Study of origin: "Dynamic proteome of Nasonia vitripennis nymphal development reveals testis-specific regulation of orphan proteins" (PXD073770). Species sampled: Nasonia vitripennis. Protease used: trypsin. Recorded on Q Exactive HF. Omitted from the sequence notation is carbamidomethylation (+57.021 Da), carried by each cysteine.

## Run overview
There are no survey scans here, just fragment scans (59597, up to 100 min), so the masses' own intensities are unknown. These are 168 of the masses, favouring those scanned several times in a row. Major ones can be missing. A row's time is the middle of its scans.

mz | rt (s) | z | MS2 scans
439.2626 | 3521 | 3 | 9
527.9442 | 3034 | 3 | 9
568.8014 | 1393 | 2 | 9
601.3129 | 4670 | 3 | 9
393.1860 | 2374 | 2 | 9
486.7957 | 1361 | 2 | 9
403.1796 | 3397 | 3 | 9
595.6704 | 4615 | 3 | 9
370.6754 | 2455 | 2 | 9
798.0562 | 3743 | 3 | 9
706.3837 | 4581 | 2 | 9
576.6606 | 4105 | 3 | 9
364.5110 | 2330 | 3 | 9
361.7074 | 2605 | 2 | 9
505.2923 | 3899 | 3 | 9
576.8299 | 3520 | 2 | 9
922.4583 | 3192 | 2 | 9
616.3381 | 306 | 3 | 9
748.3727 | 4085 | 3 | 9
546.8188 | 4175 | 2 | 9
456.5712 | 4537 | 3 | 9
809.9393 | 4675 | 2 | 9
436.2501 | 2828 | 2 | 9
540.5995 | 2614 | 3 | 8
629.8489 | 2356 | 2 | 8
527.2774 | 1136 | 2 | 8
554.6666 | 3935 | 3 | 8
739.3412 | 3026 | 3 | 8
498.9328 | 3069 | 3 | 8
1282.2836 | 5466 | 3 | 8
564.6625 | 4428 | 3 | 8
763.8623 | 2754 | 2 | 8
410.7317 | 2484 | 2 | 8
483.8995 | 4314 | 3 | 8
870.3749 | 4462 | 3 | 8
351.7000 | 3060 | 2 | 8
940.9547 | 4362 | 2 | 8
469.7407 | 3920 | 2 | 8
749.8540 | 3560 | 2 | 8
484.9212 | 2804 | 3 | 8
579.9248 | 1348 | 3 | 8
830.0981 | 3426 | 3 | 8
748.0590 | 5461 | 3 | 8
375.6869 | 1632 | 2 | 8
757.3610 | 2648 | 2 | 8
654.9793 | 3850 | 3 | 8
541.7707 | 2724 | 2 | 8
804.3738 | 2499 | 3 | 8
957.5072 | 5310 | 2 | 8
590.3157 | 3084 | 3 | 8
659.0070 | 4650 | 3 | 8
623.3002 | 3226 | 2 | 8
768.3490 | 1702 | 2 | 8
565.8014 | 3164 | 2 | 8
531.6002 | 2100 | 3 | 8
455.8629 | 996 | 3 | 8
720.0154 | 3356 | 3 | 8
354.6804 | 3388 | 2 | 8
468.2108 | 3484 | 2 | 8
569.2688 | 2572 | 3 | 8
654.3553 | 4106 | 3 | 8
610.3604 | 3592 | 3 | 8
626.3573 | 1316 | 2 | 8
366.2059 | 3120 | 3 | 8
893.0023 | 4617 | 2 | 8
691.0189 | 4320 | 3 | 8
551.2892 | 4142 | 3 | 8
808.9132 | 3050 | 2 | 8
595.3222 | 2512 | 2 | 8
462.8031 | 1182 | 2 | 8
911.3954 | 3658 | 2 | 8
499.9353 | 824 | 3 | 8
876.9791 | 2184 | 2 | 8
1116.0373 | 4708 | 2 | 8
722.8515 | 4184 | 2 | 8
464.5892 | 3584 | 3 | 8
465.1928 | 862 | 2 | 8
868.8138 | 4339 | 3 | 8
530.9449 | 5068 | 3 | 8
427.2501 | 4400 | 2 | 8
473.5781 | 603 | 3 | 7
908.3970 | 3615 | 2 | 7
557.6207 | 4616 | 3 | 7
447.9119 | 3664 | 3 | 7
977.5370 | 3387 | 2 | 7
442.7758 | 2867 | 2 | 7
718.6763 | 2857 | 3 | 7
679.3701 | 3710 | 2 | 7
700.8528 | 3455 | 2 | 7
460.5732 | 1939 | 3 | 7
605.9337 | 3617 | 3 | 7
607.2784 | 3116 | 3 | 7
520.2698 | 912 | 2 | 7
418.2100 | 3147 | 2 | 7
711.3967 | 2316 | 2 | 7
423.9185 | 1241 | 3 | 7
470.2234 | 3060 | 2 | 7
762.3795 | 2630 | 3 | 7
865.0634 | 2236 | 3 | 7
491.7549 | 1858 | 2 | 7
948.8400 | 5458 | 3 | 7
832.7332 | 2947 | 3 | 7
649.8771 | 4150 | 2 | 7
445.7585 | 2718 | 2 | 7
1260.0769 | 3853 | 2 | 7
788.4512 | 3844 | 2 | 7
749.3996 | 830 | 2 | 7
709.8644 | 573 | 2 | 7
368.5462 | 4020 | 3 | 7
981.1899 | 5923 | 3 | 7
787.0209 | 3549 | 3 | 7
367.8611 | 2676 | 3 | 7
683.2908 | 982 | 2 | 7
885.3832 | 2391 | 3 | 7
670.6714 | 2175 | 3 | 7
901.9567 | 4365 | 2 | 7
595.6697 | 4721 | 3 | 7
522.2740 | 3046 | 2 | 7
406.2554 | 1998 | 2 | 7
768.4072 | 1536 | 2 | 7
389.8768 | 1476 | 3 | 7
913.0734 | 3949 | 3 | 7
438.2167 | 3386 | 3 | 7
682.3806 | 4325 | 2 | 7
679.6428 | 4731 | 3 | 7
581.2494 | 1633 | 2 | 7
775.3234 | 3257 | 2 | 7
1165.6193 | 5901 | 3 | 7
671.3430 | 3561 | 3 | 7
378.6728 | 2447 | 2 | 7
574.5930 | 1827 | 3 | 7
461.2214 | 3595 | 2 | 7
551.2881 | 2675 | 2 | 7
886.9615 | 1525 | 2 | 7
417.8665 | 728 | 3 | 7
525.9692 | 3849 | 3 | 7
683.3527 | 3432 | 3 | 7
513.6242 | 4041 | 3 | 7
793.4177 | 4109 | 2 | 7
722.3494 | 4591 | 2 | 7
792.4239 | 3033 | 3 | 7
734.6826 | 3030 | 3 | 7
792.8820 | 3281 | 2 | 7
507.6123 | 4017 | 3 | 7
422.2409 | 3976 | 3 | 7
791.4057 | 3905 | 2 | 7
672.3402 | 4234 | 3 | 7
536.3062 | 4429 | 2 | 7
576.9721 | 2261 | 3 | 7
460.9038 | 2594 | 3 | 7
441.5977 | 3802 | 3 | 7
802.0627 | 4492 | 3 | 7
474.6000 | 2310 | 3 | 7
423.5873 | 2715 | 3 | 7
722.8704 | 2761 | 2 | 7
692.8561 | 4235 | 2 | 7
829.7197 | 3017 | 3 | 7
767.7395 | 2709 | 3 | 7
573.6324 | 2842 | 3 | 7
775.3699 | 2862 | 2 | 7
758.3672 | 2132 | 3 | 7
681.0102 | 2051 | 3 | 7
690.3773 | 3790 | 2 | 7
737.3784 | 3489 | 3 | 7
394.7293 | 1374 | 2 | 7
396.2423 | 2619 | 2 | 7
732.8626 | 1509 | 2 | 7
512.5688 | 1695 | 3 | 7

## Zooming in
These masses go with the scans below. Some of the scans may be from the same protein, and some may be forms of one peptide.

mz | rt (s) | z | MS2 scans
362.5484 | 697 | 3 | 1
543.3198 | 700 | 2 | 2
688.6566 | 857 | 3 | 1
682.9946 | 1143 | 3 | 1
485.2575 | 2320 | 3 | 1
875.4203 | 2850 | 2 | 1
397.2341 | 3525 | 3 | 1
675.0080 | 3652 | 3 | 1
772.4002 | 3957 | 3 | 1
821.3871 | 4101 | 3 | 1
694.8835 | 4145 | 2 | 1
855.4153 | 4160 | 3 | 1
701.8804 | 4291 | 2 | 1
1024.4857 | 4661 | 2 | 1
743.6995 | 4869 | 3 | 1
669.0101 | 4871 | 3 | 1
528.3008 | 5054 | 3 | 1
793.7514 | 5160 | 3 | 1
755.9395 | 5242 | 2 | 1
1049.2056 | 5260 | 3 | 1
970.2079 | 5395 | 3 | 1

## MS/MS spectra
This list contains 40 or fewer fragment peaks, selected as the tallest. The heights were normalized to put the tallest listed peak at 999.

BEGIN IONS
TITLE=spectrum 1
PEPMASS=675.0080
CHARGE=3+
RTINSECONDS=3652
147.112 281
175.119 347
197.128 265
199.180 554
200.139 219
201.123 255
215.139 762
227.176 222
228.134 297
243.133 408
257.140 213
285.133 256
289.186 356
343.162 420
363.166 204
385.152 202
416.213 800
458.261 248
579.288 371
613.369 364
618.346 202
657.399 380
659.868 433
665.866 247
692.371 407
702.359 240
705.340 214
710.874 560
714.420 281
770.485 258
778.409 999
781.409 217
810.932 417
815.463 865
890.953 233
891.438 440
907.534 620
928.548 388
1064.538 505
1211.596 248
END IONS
Marked peaks:
| m/z | ion |
|---|---|
| 175.119 | y1 +R |
| 778.409 | y6 |
| 710.874 | y12++ |
| 810.932 | y14++ +SL |
| 890.953 | y15++ +C |
| 243.133 | b2 +EI |
| 702.359 | y12-NH3++ |
| 385.152 | b3-H2O |
| 215.139 | a2 |
| 343.162 | DLN internal |
First choice: EICSLATDLNKPELTYR
How sure: 90%
From: Proteasome-associated protein ECM29 homolog (A0A7M7LVE9)

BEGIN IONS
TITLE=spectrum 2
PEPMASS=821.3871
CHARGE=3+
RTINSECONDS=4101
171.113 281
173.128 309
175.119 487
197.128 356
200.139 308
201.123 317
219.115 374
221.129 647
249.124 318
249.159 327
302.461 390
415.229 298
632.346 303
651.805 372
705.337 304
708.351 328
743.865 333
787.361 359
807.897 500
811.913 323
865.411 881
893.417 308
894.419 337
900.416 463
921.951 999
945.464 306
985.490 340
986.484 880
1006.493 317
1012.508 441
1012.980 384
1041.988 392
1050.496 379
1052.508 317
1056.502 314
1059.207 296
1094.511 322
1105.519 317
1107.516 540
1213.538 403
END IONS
Marked peaks:
| m/z | ion |
|---|---|
| 175.119 | y1 +R |
| 651.805 | y12++ |
| 708.351 | y13++ +I |
| 743.865 | y14++ +A |
| 807.897 | y15++ +Q |
| 865.411 | y16++ +D |
| 921.951 | y17++ +L |
| 986.484 | y18++ +E |
| 1050.496 | y19++ +Q |
| 1107.516 | y20++ +N |
| 249.124 | b2 +TF |
| 1056.502 | y9-NH3 |
| 1213.538 | y11-H2O |
| 1041.988 | y19-NH3++ |
| 221.129 | a2 |
First choice: TFNQELDQAIASAANERDANQR
How sure: 90%
From: Uncharacterized protein (A0A7M7QL85)

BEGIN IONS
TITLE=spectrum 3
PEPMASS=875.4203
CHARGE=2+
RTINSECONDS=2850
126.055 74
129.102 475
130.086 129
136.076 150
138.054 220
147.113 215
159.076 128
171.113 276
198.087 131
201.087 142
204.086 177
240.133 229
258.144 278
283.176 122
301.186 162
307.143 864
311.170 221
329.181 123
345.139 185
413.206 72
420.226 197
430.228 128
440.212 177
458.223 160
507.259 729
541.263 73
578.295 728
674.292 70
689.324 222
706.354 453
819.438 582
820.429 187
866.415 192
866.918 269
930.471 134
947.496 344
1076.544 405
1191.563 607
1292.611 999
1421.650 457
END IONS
Marked peaks:
| m/z | ion |
|---|---|
| 147.113 | y1 +K |
| 307.143 | y2 +C |
| 420.226 | y3 +I |
| 507.259 | y4 +S |
| 578.295 | y5 +A |
| 706.354 | y6 +Q |
| 819.438 | y7 +L |
| 947.496 | y8 +Q |
| 1076.544 | y9 +E |
| 1191.563 | y10 +D |
| 1292.611 | y11 +T |
| 1421.650 | y12 +E |
| 171.113 | b2 +LG |
| 258.144 | b3 +S |
| 329.181 | b4 +A |
| 458.223 | b5 +E |
| 674.292 | b7 +TD |
| 129.102 | y1-H2O |
| 130.086 | y1-NH3 |
| 689.324 | y6-NH3 |
| 930.471 | y8-NH3 |
| 240.133 | b3-H2O |
| 311.170 | b4-H2O |
| 440.212 | b5-H2O |
| 541.263 | b6-H2O |
| 301.186 | a4 |
| 430.228 | a5 |
| 866.415 | prec-H2O++ |
| 159.076 | SA internal |
| 201.087 | AE internal |
| 345.139 | GSAE internal |
| 866.918 | prec-H2O++ isotope |
First choice: LGSAETDEQLQASICK
How sure: 99%
From: Proteasome-associated protein ECM29 homolog (A0A7M7LVE9)

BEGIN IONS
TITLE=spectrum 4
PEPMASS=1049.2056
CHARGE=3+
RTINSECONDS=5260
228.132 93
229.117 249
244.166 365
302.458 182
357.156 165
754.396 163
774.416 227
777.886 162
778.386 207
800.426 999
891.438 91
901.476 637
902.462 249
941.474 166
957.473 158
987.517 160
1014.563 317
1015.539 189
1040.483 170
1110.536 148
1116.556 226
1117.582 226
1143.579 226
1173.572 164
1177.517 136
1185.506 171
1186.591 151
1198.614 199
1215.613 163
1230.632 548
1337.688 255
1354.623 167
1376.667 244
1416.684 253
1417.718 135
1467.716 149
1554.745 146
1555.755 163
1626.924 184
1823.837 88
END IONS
Marked peaks:
| m/z | ion |
|---|---|
| 800.426 | y8 |
| 901.476 | y9 +T |
| 1014.563 | y10 +I |
| 1143.579 | y11 +E |
| 1230.632 | y12 +S |
| 1416.684 | y13 +W |
| 1198.614 | b11 |
| 957.473 | b16++ |
| 1467.716 | b13-H2O |
First choice: VVGENEKTVELWTELWSEITPGTEAGIR with an M+2 precursor
How sure: 90%
From: Proteasome-associated protein ECM29 homolog (A0A7M7LVE9)

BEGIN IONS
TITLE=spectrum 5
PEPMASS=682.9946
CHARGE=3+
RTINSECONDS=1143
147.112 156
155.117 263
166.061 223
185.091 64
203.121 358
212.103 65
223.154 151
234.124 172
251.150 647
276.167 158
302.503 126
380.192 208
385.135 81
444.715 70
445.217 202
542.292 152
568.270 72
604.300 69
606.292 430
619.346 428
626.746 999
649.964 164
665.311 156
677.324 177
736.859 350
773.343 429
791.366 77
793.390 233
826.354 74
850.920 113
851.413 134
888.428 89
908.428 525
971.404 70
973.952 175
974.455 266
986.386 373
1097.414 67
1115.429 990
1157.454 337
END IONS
Marked peaks:
| m/z | ion |
|---|---|
| 147.112 | y1 +K |
| 736.859 | y13++ |
| 793.390 | y14++ +I |
| 850.920 | y15++ +D |
| 908.428 | y16++ +D |
| 973.952 | y17++ +M |
| 203.121 | a2 |
| 974.455 | y17++ isotope |
First choice: VMDDIHEGTRQEATNTTK with an M+1 precursor
How sure: 90%
From: Proteasome-associated protein ECM29 homolog (A0A7M7LVE9)

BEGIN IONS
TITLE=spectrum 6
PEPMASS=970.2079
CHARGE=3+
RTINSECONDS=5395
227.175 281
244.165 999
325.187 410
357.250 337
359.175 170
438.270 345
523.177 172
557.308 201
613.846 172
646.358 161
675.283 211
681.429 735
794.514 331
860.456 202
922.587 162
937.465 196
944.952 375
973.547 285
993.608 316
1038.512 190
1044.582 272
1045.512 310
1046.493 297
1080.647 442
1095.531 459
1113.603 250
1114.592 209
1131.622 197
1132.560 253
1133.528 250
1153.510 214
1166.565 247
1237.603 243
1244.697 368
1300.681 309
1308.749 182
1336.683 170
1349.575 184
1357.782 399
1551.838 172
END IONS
Marked peaks:
| m/z | ion |
|---|---|
| 244.165 | y2 +PK |
| 357.250 | y3 +I |
| 681.429 | y6 +PNI |
| 794.514 | y7 +L |
| 993.608 | y9 +AQ |
| 1080.647 | y10 +S |
| 1308.749 | y12 +DL |
| 1551.838 | y14 +NE |
| 860.456 | b9 |
| 973.547 | b10 +L |
| 1044.582 | b11 +A |
| 1131.622 | b12 +S |
| 1244.697 | b13 +L |
| 1357.782 | b14 +I |
| 1114.592 | b22++ |
| 1113.603 | b12-H2O |
| 557.308 | b12-H2O++ |
| 613.846 | b13-H2O++ |
| 227.175 | LI internal |
| 325.187 | LPN internal |
| 438.270 | LPNI internal |
First choice: KGAALGFSQLASLINEDLSAQLPNIIPK
How sure: 99%
From: Proteasome-associated protein ECM29 homolog (A0A7M7LVE9)
Probable co-eluting peptide: NMITGTSQADCAVLIVAAGTGEFEAGISK, 3+, precursor 971.15. Ions: b3 359.175, y9 937.465, y10 1038.512, y11 1095.531, y12 1166.565, y13 1237.603, b13 1349.575

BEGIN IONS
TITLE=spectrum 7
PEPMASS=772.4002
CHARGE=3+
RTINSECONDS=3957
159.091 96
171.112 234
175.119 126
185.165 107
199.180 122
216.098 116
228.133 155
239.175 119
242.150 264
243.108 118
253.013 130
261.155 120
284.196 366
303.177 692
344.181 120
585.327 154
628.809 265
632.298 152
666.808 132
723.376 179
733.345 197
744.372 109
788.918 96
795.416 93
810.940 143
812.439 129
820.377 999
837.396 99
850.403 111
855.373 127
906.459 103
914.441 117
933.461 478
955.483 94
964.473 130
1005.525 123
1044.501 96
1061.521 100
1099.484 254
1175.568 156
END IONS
Marked peaks:
| m/z | ion |
|---|---|
| 261.155 | y2 +NK |
| 632.298 | y5 +NQE |
| 733.345 | y6 +T |
| 820.377 | y7 +S |
| 933.461 | y8 +I |
| 1061.521 | y9 +Q |
| 1175.568 | y10 +N |
| 242.150 | b2 +LQ |
| 585.327 | b5 +TEL |
| 1044.501 | y9-NH3 |
| 795.416 | b7-NH3 |
| 344.181 | TEL internal |
First choice: LQTELLNLSQNQISTNQENK
How sure: 99%
From: Calcyclin-binding protein (103317197, A0A7M7HEU3)

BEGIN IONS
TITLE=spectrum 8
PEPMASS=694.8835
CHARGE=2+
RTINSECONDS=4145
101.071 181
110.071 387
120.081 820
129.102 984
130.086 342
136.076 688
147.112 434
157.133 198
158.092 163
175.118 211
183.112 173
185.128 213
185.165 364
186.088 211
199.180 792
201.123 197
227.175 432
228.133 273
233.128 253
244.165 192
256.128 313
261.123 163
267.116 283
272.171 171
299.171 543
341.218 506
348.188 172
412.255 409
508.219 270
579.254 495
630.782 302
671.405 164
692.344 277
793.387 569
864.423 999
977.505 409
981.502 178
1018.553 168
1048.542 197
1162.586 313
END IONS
Marked peaks:
| m/z | ion |
|---|---|
| 147.112 | y1 +K |
| 348.188 | y3 +NS |
| 508.219 | y4 +C |
| 579.254 | y5 +A |
| 692.344 | y6 +L |
| 793.387 | y7 +T |
| 864.423 | y8 +A |
| 977.505 | y9 +L |
| 1048.542 | y10 +A |
| 1162.586 | y11 +N |
| 227.175 | b2 +LL |
| 341.218 | b3 +N |
| 412.255 | b4 +A |
| 129.102 | y1-H2O |
| 130.086 | y1-NH3 |
| 199.180 | a2 |
| 157.133 | AL-CO internal |
| 158.092 | NA-CO internal |
| 185.128 | AL internal |
| 186.088 | NA internal |
| 228.133 | LN internal |
| 299.171 | LNA internal |
First choice: LLNALATLACNSK
How sure: 99%
From: Proteasome-associated protein ECM29 homolog (A0A7M7LVE9)

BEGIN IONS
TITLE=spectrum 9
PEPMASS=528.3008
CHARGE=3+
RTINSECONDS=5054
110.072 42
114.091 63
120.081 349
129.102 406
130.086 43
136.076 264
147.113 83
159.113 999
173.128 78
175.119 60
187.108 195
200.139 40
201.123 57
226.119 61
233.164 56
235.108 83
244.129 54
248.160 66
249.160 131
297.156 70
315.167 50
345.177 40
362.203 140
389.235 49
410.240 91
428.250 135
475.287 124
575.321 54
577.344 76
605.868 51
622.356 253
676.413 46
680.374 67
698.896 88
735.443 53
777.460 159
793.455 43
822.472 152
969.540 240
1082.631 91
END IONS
Marked peaks:
| m/z | ion |
|---|---|
| 147.113 | y1 +K |
| 248.160 | y2 +T |
| 362.203 | y3 +N |
| 475.287 | y4 +I |
| 622.356 | y5 +F |
| 735.443 | y6 +I |
| 822.472 | y7 +S |
| 969.540 | y8 +F |
| 1082.631 | y9 +L |
| 605.868 | y10++ +K |
| 698.896 | y12++ +AD |
| 187.108 | b2 +SV |
| 129.102 | y1-H2O |
| 130.086 | y1-NH3 |
| 345.177 | y3-NH3 |
| 159.113 | a2 |
| 173.128 | SI-CO internal |
| 201.123 | SI internal |
| 235.108 | FS internal |
| 244.129 | DK internal |
| 315.167 | ADK internal |
| 428.250 | ADKL internal |
| 120.081 | immonium F |
First choice: SVADKLFSIFINTK
How sure: 99%
From: Proteasome-associated protein ECM29 homolog (A0A7M7LVE9)

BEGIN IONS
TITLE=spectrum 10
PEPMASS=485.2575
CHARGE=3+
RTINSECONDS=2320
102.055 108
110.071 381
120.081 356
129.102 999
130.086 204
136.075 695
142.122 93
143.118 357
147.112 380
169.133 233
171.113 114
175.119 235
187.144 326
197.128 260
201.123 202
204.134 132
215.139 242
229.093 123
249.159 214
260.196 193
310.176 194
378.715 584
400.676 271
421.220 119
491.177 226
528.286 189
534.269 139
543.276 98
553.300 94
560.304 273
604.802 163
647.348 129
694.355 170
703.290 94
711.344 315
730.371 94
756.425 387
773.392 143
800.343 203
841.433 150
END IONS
Marked peaks:
| m/z | ion |
|---|---|
| 147.112 | y1 +K |
| 534.269 | y5 |
| 647.348 | y6 +I |
| 841.433 | y8 +GH |
| 421.220 | y8++ |
| 528.286 | y10++ +TI |
| 229.093 | b2 +NN |
| 129.102 | y1-H2O |
| 130.086 | y1-NH3 |
| 201.123 | y2-NH3 |
| 110.071 | immonium H |
First choice: NNAVTIGHIVGCAK
How sure: 90%
From: Proteasome-associated protein ECM29 homolog (A0A7M7LVE9)

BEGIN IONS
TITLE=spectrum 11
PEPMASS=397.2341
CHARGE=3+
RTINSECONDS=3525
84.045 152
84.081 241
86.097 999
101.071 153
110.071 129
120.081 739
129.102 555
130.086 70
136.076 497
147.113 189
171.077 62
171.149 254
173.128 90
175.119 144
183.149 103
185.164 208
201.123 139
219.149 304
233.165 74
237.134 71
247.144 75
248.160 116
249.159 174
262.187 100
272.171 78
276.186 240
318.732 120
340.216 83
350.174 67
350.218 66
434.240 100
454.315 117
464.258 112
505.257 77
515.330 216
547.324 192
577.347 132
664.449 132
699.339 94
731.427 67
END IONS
Marked peaks:
| m/z | ion |
|---|---|
| 171.149 | a2 |
| 84.081 | immonium K-NH3 |
| 86.097 | immonium L/I |
First choice: VVDIKDM[+15.9949]LKL
How sure: 60%
Runners-up: none of these [40%]
From: Proteasome-associated protein ECM29 homolog (A0A7M7LVE9), if the peptide is right

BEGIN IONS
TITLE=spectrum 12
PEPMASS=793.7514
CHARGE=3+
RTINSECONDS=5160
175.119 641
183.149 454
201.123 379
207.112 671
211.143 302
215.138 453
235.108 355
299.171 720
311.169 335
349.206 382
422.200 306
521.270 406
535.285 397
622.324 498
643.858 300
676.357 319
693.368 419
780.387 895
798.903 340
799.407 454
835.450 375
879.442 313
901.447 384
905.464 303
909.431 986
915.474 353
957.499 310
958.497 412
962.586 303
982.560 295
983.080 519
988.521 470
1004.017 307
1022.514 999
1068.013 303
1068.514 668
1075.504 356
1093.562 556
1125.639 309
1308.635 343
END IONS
Marked peaks:
| m/z | ion |
|---|---|
| 349.206 | y3 +TTK |
| 535.285 | y4 +W |
| 622.324 | y5 +S |
| 693.368 | y6 +A |
| 780.387 | y7 +S |
| 909.431 | y8 +E |
| 1022.514 | y9 +L |
| 1093.562 | y10 +A |
| 1308.635 | y12 +NT |
| 1004.017 | y19-NH3++ |
First choice: QNLTVITSTLNTALESASWTTK
How sure: 90%
From: Proteasome-associated protein ECM29 homolog (A0A7M7LVE9)

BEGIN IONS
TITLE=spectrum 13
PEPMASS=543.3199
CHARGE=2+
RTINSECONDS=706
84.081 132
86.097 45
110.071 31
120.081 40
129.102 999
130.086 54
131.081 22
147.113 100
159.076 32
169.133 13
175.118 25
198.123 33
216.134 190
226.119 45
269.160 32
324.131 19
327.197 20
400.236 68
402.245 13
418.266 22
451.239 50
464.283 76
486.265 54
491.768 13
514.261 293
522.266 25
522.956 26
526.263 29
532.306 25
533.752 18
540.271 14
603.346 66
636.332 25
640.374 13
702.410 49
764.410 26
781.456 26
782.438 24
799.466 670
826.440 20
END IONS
Marked peaks:
| m/z | ion |
|---|---|
| 147.113 | y1 +K |
| 418.266 | y4 +SAL |
| 532.306 | y5 +N |
| 603.346 | y6 +A |
| 702.410 | y7 +V |
| 799.466 | y8 +P |
| 400.236 | y8++ |
| 464.283 | y9++ +K |
| 159.076 | b2 +AS |
| 826.440 | b9 |
| 129.102 | y1-H2O |
| 130.086 | y1-NH3 |
| 781.456 | y8-H2O |
| 782.438 | y8-NH3 |
| 269.160 | b3-H2O |
| 131.081 | a2 |
| 84.081 | immonium K-NH3 |
| 86.097 | immonium L/I |
First choice: ASKPVANSALK
How sure: 99%
From: Calcyclin-binding protein (103317197, A0A7M7HEU3)

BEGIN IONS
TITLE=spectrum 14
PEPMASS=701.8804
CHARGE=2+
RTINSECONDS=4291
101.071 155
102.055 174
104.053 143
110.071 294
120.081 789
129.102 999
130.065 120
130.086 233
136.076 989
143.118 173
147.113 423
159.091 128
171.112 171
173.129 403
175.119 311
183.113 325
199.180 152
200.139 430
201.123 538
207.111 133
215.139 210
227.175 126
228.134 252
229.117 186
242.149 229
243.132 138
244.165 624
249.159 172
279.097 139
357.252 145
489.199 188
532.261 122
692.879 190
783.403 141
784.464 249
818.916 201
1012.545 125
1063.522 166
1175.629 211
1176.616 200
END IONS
Marked peaks:
| m/z | ion |
|---|---|
| 147.113 | y1 +K |
| 244.165 | y2 +P |
| 357.252 | y3 +L |
| 1175.629 | y10 |
| 228.134 | b2 +QV |
| 129.102 | y1-H2O |
| 130.086 | y1-NH3 |
| 489.199 | b4-NH3 |
| 101.071 | a1 |
| 200.139 | a2 |
| 692.879 | prec-H2O++ |
| 102.055 | immonium E |
| 136.076 | immonium Y |
First choice: QVYDIAQEVLPK
How sure: 90%
From: Proteasome-associated protein ECM29 homolog (A0A7M7LVE9)

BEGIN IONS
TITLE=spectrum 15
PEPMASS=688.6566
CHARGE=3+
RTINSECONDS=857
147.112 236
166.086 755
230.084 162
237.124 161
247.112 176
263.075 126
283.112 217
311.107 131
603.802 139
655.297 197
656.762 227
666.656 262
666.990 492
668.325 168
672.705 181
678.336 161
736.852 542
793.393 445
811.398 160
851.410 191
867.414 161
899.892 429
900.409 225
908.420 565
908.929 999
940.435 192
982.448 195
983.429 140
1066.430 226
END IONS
Marked peaks:
| m/z | ion |
|---|---|
| 147.112 | y1 +K |
| 603.802 | y11++ |
| 668.325 | y12++ +E |
| 736.852 | y13++ +H |
| 793.393 | y14++ +I |
| 908.420 | y16++ +DD |
| 247.112 | b2 +VM[+15.9949] |
| 908.929 | y16++ isotope |
First choice: VM[+15.9949]DDIHEGTRQEATNTTK with an M+2 precursor
How sure: 90%
From: Proteasome-associated protein ECM29 homolog (A0A7M7LVE9)

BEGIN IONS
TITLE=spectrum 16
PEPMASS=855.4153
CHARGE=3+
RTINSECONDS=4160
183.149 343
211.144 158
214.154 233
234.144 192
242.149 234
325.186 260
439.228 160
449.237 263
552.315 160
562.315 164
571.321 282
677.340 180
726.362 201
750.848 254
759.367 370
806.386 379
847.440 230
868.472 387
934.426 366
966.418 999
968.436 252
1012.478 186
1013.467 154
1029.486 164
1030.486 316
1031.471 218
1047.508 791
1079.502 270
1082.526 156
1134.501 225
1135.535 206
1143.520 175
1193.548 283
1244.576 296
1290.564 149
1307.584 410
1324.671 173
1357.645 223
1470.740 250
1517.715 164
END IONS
Marked peaks:
| m/z | ion |
|---|---|
| 234.144 | y2 +SK |
| 449.237 | y4 +NT |
| 562.315 | y5 +I |
| 677.340 | y6 +D |
| 806.386 | y7 +E |
| 966.418 | y8 +C |
| 1079.502 | y9 +L |
| 1193.548 | y10 +N |
| 1307.584 | y11 +N |
| 1517.715 | y13 +PI |
| 759.367 | y13++ |
| 934.426 | b8 |
| 1047.508 | b9 +L |
| 1290.564 | y11-NH3 |
| 750.848 | y13-NH3++ |
| 1029.486 | b9-H2O |
| 1030.486 | b9-NH3 |
| 183.149 | LP-CO internal |
| 211.144 | LP internal |
| 325.186 | PIN internal |
| 439.228 | PINN internal |
| 552.315 | PINNL internal |
First choice: GLDNKNYELPINNLCEDINTSK
How sure: 99%
From: Calcyclin-binding protein (103317197, A0A7M7HEU3)

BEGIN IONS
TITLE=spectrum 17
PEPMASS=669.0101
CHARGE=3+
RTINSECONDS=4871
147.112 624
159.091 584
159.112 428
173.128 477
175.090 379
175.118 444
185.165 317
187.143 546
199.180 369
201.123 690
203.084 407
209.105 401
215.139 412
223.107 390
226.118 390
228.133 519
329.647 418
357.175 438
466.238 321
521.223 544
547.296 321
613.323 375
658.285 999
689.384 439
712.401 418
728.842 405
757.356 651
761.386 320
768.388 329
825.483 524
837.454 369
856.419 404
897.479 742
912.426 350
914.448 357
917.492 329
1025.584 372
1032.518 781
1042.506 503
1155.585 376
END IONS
Marked peaks:
| m/z | ion |
|---|---|
| 147.112 | y1 +K |
| 689.384 | y6 |
| 917.492 | y8 +DL |
| 1032.518 | y9 +D |
| 768.388 | y13++ |
| 228.133 | b2 +IN |
| 357.175 | b3 +E |
First choice: INEIKM[+15.9949]DIDDLNSLLDK
How sure: 90%
From: Calcyclin-binding protein (103317197, A0A7M7HEU3)

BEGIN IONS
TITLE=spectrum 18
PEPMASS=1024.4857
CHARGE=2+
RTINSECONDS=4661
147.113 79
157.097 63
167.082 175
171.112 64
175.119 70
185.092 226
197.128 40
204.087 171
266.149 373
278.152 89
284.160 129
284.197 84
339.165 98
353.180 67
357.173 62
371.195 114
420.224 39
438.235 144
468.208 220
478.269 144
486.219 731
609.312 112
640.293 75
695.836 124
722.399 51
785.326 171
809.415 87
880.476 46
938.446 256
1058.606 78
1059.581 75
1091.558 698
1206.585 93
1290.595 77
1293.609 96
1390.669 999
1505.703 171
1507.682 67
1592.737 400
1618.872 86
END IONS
Marked peaks:
| m/z | ion |
|---|---|
| 147.113 | y1 +K |
| 278.152 | y2 +M |
| 478.269 | y4 +SL |
| 609.312 | y5 +M |
| 722.399 | y6 +L |
| 809.415 | y7 +S |
| 880.476 | y8 +A |
| 1091.558 | y10 +PN |
| 1206.585 | y11 +D |
| 1293.609 | y12 +S |
| 1390.669 | y13 +P |
| 695.836 | y13++ |
| 1505.703 | y14 +D |
| 1592.737 | y15 +S |
| 938.446 | y18++ +PSV |
| 357.173 | b4 |
| 339.165 | b4-H2O |
| 438.235 | b5-H2O |
| 640.293 | b7-H2O |
| 157.097 | PS-CO internal |
| 167.082 | PS-H2O internal |
| 185.092 | PS internal |
| 266.149 | PSV-H2O internal |
| 284.160 | PSV internal |
| 371.195 | PSVS internal |
| 486.219 | PSVSD internal |
First choice: ATPSVSDPSDPNASLMSLMK
How sure: 99%
From: Calcyclin-binding protein (103317197, A0A7M7HEU3)

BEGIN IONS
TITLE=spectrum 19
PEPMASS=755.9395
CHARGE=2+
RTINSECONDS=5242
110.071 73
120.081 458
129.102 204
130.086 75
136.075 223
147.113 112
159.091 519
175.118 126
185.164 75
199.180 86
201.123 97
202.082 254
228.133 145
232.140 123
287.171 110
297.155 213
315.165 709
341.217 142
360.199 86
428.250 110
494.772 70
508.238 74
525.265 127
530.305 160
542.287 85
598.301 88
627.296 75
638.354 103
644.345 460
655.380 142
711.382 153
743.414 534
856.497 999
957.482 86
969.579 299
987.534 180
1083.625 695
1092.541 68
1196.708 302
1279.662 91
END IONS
Marked peaks:
| m/z | ion |
|---|---|
| 175.118 | y1 +R |
| 232.140 | y2 +G |
| 360.199 | y3 +Q |
| 530.305 | y5 +GL |
| 644.345 | y6 +N |
| 743.414 | y7 +V |
| 856.497 | y8 +L |
| 969.579 | y9 +I |
| 1083.625 | y10 +N |
| 1196.708 | y11 +L |
| 202.082 | b2 +NS |
| 315.165 | b3 +L |
| 428.250 | b4 +L |
| 542.287 | b5 +N |
| 655.380 | b6 +I |
| 297.155 | b3-H2O |
| 525.265 | b5-NH3 |
| 638.354 | b6-NH3 |
| 287.171 | a3 |
| 201.123 | SL internal |
| 228.133 | LN internal |
| 341.217 | LLN internal |
First choice: NSLLNILVNGLQGR
How sure: 99%
From: Proteasome-associated protein ECM29 homolog (A0A7M7LVE9)

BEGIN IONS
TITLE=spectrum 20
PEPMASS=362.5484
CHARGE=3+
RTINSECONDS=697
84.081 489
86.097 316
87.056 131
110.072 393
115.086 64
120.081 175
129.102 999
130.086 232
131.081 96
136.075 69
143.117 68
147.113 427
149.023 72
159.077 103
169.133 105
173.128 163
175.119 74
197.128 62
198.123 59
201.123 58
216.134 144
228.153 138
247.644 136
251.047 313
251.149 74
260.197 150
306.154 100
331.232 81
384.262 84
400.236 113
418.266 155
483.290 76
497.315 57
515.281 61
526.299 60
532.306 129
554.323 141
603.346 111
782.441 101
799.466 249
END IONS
The same neutral mass as scan 13, in a different charge state and at about the same time. Shared peaks include scan 13's b2, y1, y4, y5, y6, y8 and y8++.
Marked peaks:
| m/z | ion |
|---|---|
| 147.113 | y1 +K |
| 260.197 | y2 +L |
| 331.232 | y3 +A |
| 418.266 | y4 +S |
| 532.306 | y5 +N |
| 603.346 | y6 +A |
| 799.466 | y8 +PV |
| 400.236 | y8++ |
| 159.077 | b2 +AS |
| 483.290 | b5 +KPV |
| 554.323 | b6 +A |
| 129.102 | y1-H2O |
| 130.086 | y1-NH3 |
| 201.123 | y4-NH3++ |
| 515.281 | y5-NH3 |
| 782.441 | y8-NH3 |
| 131.081 | a2 |
| 84.081 | immonium K-NH3 |
| 86.097 | immonium L/I |
| 87.056 | immonium N |
First choice: ASKPVANSALK
How sure: 99%
From: Calcyclin-binding protein (103317197, A0A7M7HEU3)

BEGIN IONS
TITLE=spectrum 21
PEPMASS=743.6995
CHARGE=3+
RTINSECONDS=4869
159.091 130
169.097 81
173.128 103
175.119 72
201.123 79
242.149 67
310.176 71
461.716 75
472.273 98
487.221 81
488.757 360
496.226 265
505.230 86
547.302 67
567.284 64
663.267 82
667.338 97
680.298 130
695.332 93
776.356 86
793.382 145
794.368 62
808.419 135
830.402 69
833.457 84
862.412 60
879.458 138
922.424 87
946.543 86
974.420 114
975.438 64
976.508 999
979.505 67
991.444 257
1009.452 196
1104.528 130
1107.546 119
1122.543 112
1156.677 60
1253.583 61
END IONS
Marked peaks:
| m/z | ion |
|---|---|
| 310.176 | y2 +YK |
| 695.332 | y5 +QQE |
| 808.419 | y6 +I |
| 879.458 | y7 +A |
| 976.508 | y8 +P |
| 488.757 | y8++ |
| 1107.546 | y9 +M |
| 680.298 | b6 |
| 793.382 | b7 +I |
| 922.424 | b8 +E |
| 461.716 | b8++ |
| 1009.452 | b9 +S |
| 505.230 | b9++ |
| 1122.543 | b10 +L |
| 1253.583 | b11 +M |
| 663.267 | b6-NH3 |
| 776.356 | b7-NH3 |
| 991.444 | b9-H2O |
| 496.226 | b9-H2O++ |
| 1104.528 | b10-H2O |
| 169.097 | PA internal |
| 173.128 | SL-CO internal |
| 201.123 | SL internal |
| 242.149 | IQ internal |
| 667.338 | PAIQQE internal |
First choice: QADHDLIESLMPAIQQEYK
How sure: 99%
From: V-type proton ATPase subunit E (100115358, A0A7M7GG68)

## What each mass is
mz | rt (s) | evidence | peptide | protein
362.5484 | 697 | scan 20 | ASKPVANSALK | Calcyclin-binding protein (A0A7M7HEU3)
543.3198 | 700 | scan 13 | ASKPVANSALK | Calcyclin-binding protein (A0A7M7HEU3)
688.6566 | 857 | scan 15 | VM[+15.9949]DDIHEGTRQEATNTTK with an M+2 precursor | Proteasome-associated protein ECM29 homolog (A0A7M7LVE9)
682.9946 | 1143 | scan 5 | VMDDIHEGTRQEATNTTK with an M+1 precursor | Proteasome-associated protein ECM29 homolog (A0A7M7LVE9)
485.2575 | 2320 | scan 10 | NNAVTIGHIVGCAK | Proteasome-associated protein ECM29 homolog (A0A7M7LVE9)
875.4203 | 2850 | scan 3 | LGSAETDEQLQASICK | Proteasome-associated protein ECM29 homolog (A0A7M7LVE9)
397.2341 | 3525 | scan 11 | VVDIKDM[+15.9949]LKL (uncertain) | Proteasome-associated protein ECM29 homolog (A0A7M7LVE9), if the peptide is right
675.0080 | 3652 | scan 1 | EICSLATDLNKPELTYR | Proteasome-associated protein ECM29 homolog (A0A7M7LVE9)
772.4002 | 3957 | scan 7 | LQTELLNLSQNQISTNQENK | Calcyclin-binding protein (A0A7M7HEU3)
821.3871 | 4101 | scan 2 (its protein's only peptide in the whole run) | TFNQELDQAIASAANERDANQR | Uncharacterized protein (A0A7M7QL85) (rests on one peptide)
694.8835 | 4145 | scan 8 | LLNALATLACNSK | Proteasome-associated protein ECM29 homolog (A0A7M7LVE9)
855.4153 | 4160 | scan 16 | GLDNKNYELPINNLCEDINTSK | Calcyclin-binding protein (A0A7M7HEU3)
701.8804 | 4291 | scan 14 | QVYDIAQEVLPK | Proteasome-associated protein ECM29 homolog (A0A7M7LVE9)
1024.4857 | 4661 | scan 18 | ATPSVSDPSDPNASLMSLMK | Calcyclin-binding protein (A0A7M7HEU3)
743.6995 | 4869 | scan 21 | QADHDLIESLMPAIQQEYK | V-type proton ATPase subunit E (A0A7M7GG68)
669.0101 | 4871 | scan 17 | INEIKM[+15.9949]DIDDLNSLLDK | Calcyclin-binding protein (A0A7M7HEU3)
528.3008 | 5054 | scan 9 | SVADKLFSIFINTK | Proteasome-associated protein ECM29 homolog (A0A7M7LVE9)
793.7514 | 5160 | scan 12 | QNLTVITSTLNTALESASWTTK | Proteasome-associated protein ECM29 homolog (A0A7M7LVE9)
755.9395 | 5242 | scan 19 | NSLLNILVNGLQGR | Proteasome-associated protein ECM29 homolog (A0A7M7LVE9)
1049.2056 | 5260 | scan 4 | VVGENEKTVELWTELWSEITPGTEAGIR with an M+2 precursor | Proteasome-associated protein ECM29 homolog (A0A7M7LVE9)
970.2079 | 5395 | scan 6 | KGAALGFSQLASLINEDLSAQLPNIIPK | Proteasome-associated protein ECM29 homolog (A0A7M7LVE9)

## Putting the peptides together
- Scans 1, 3, 4, 5, 6, 8, 9, 10, 12, 14, 15 and 19: 11 peptides of Proteasome-associated protein ECM29 homolog (A0A7M7LVE9). These scans cover residues 19-34, 806-819, 1034-1050, 1065-1092, 1180-1197, 1389-1402, 1464-1513, 1537-1550, 1558-1570 and 1620-1631 of its 1813 residues. Scan 11 may belong here too.
- Scans 7, 13, 16, 17, 18 and 20: 5 peptides of Calcyclin-binding protein (103317197, A0A7M7HEU3). These scans cover residues 5-21, 38-68, 118-139 and 176-195 of its 229 residues.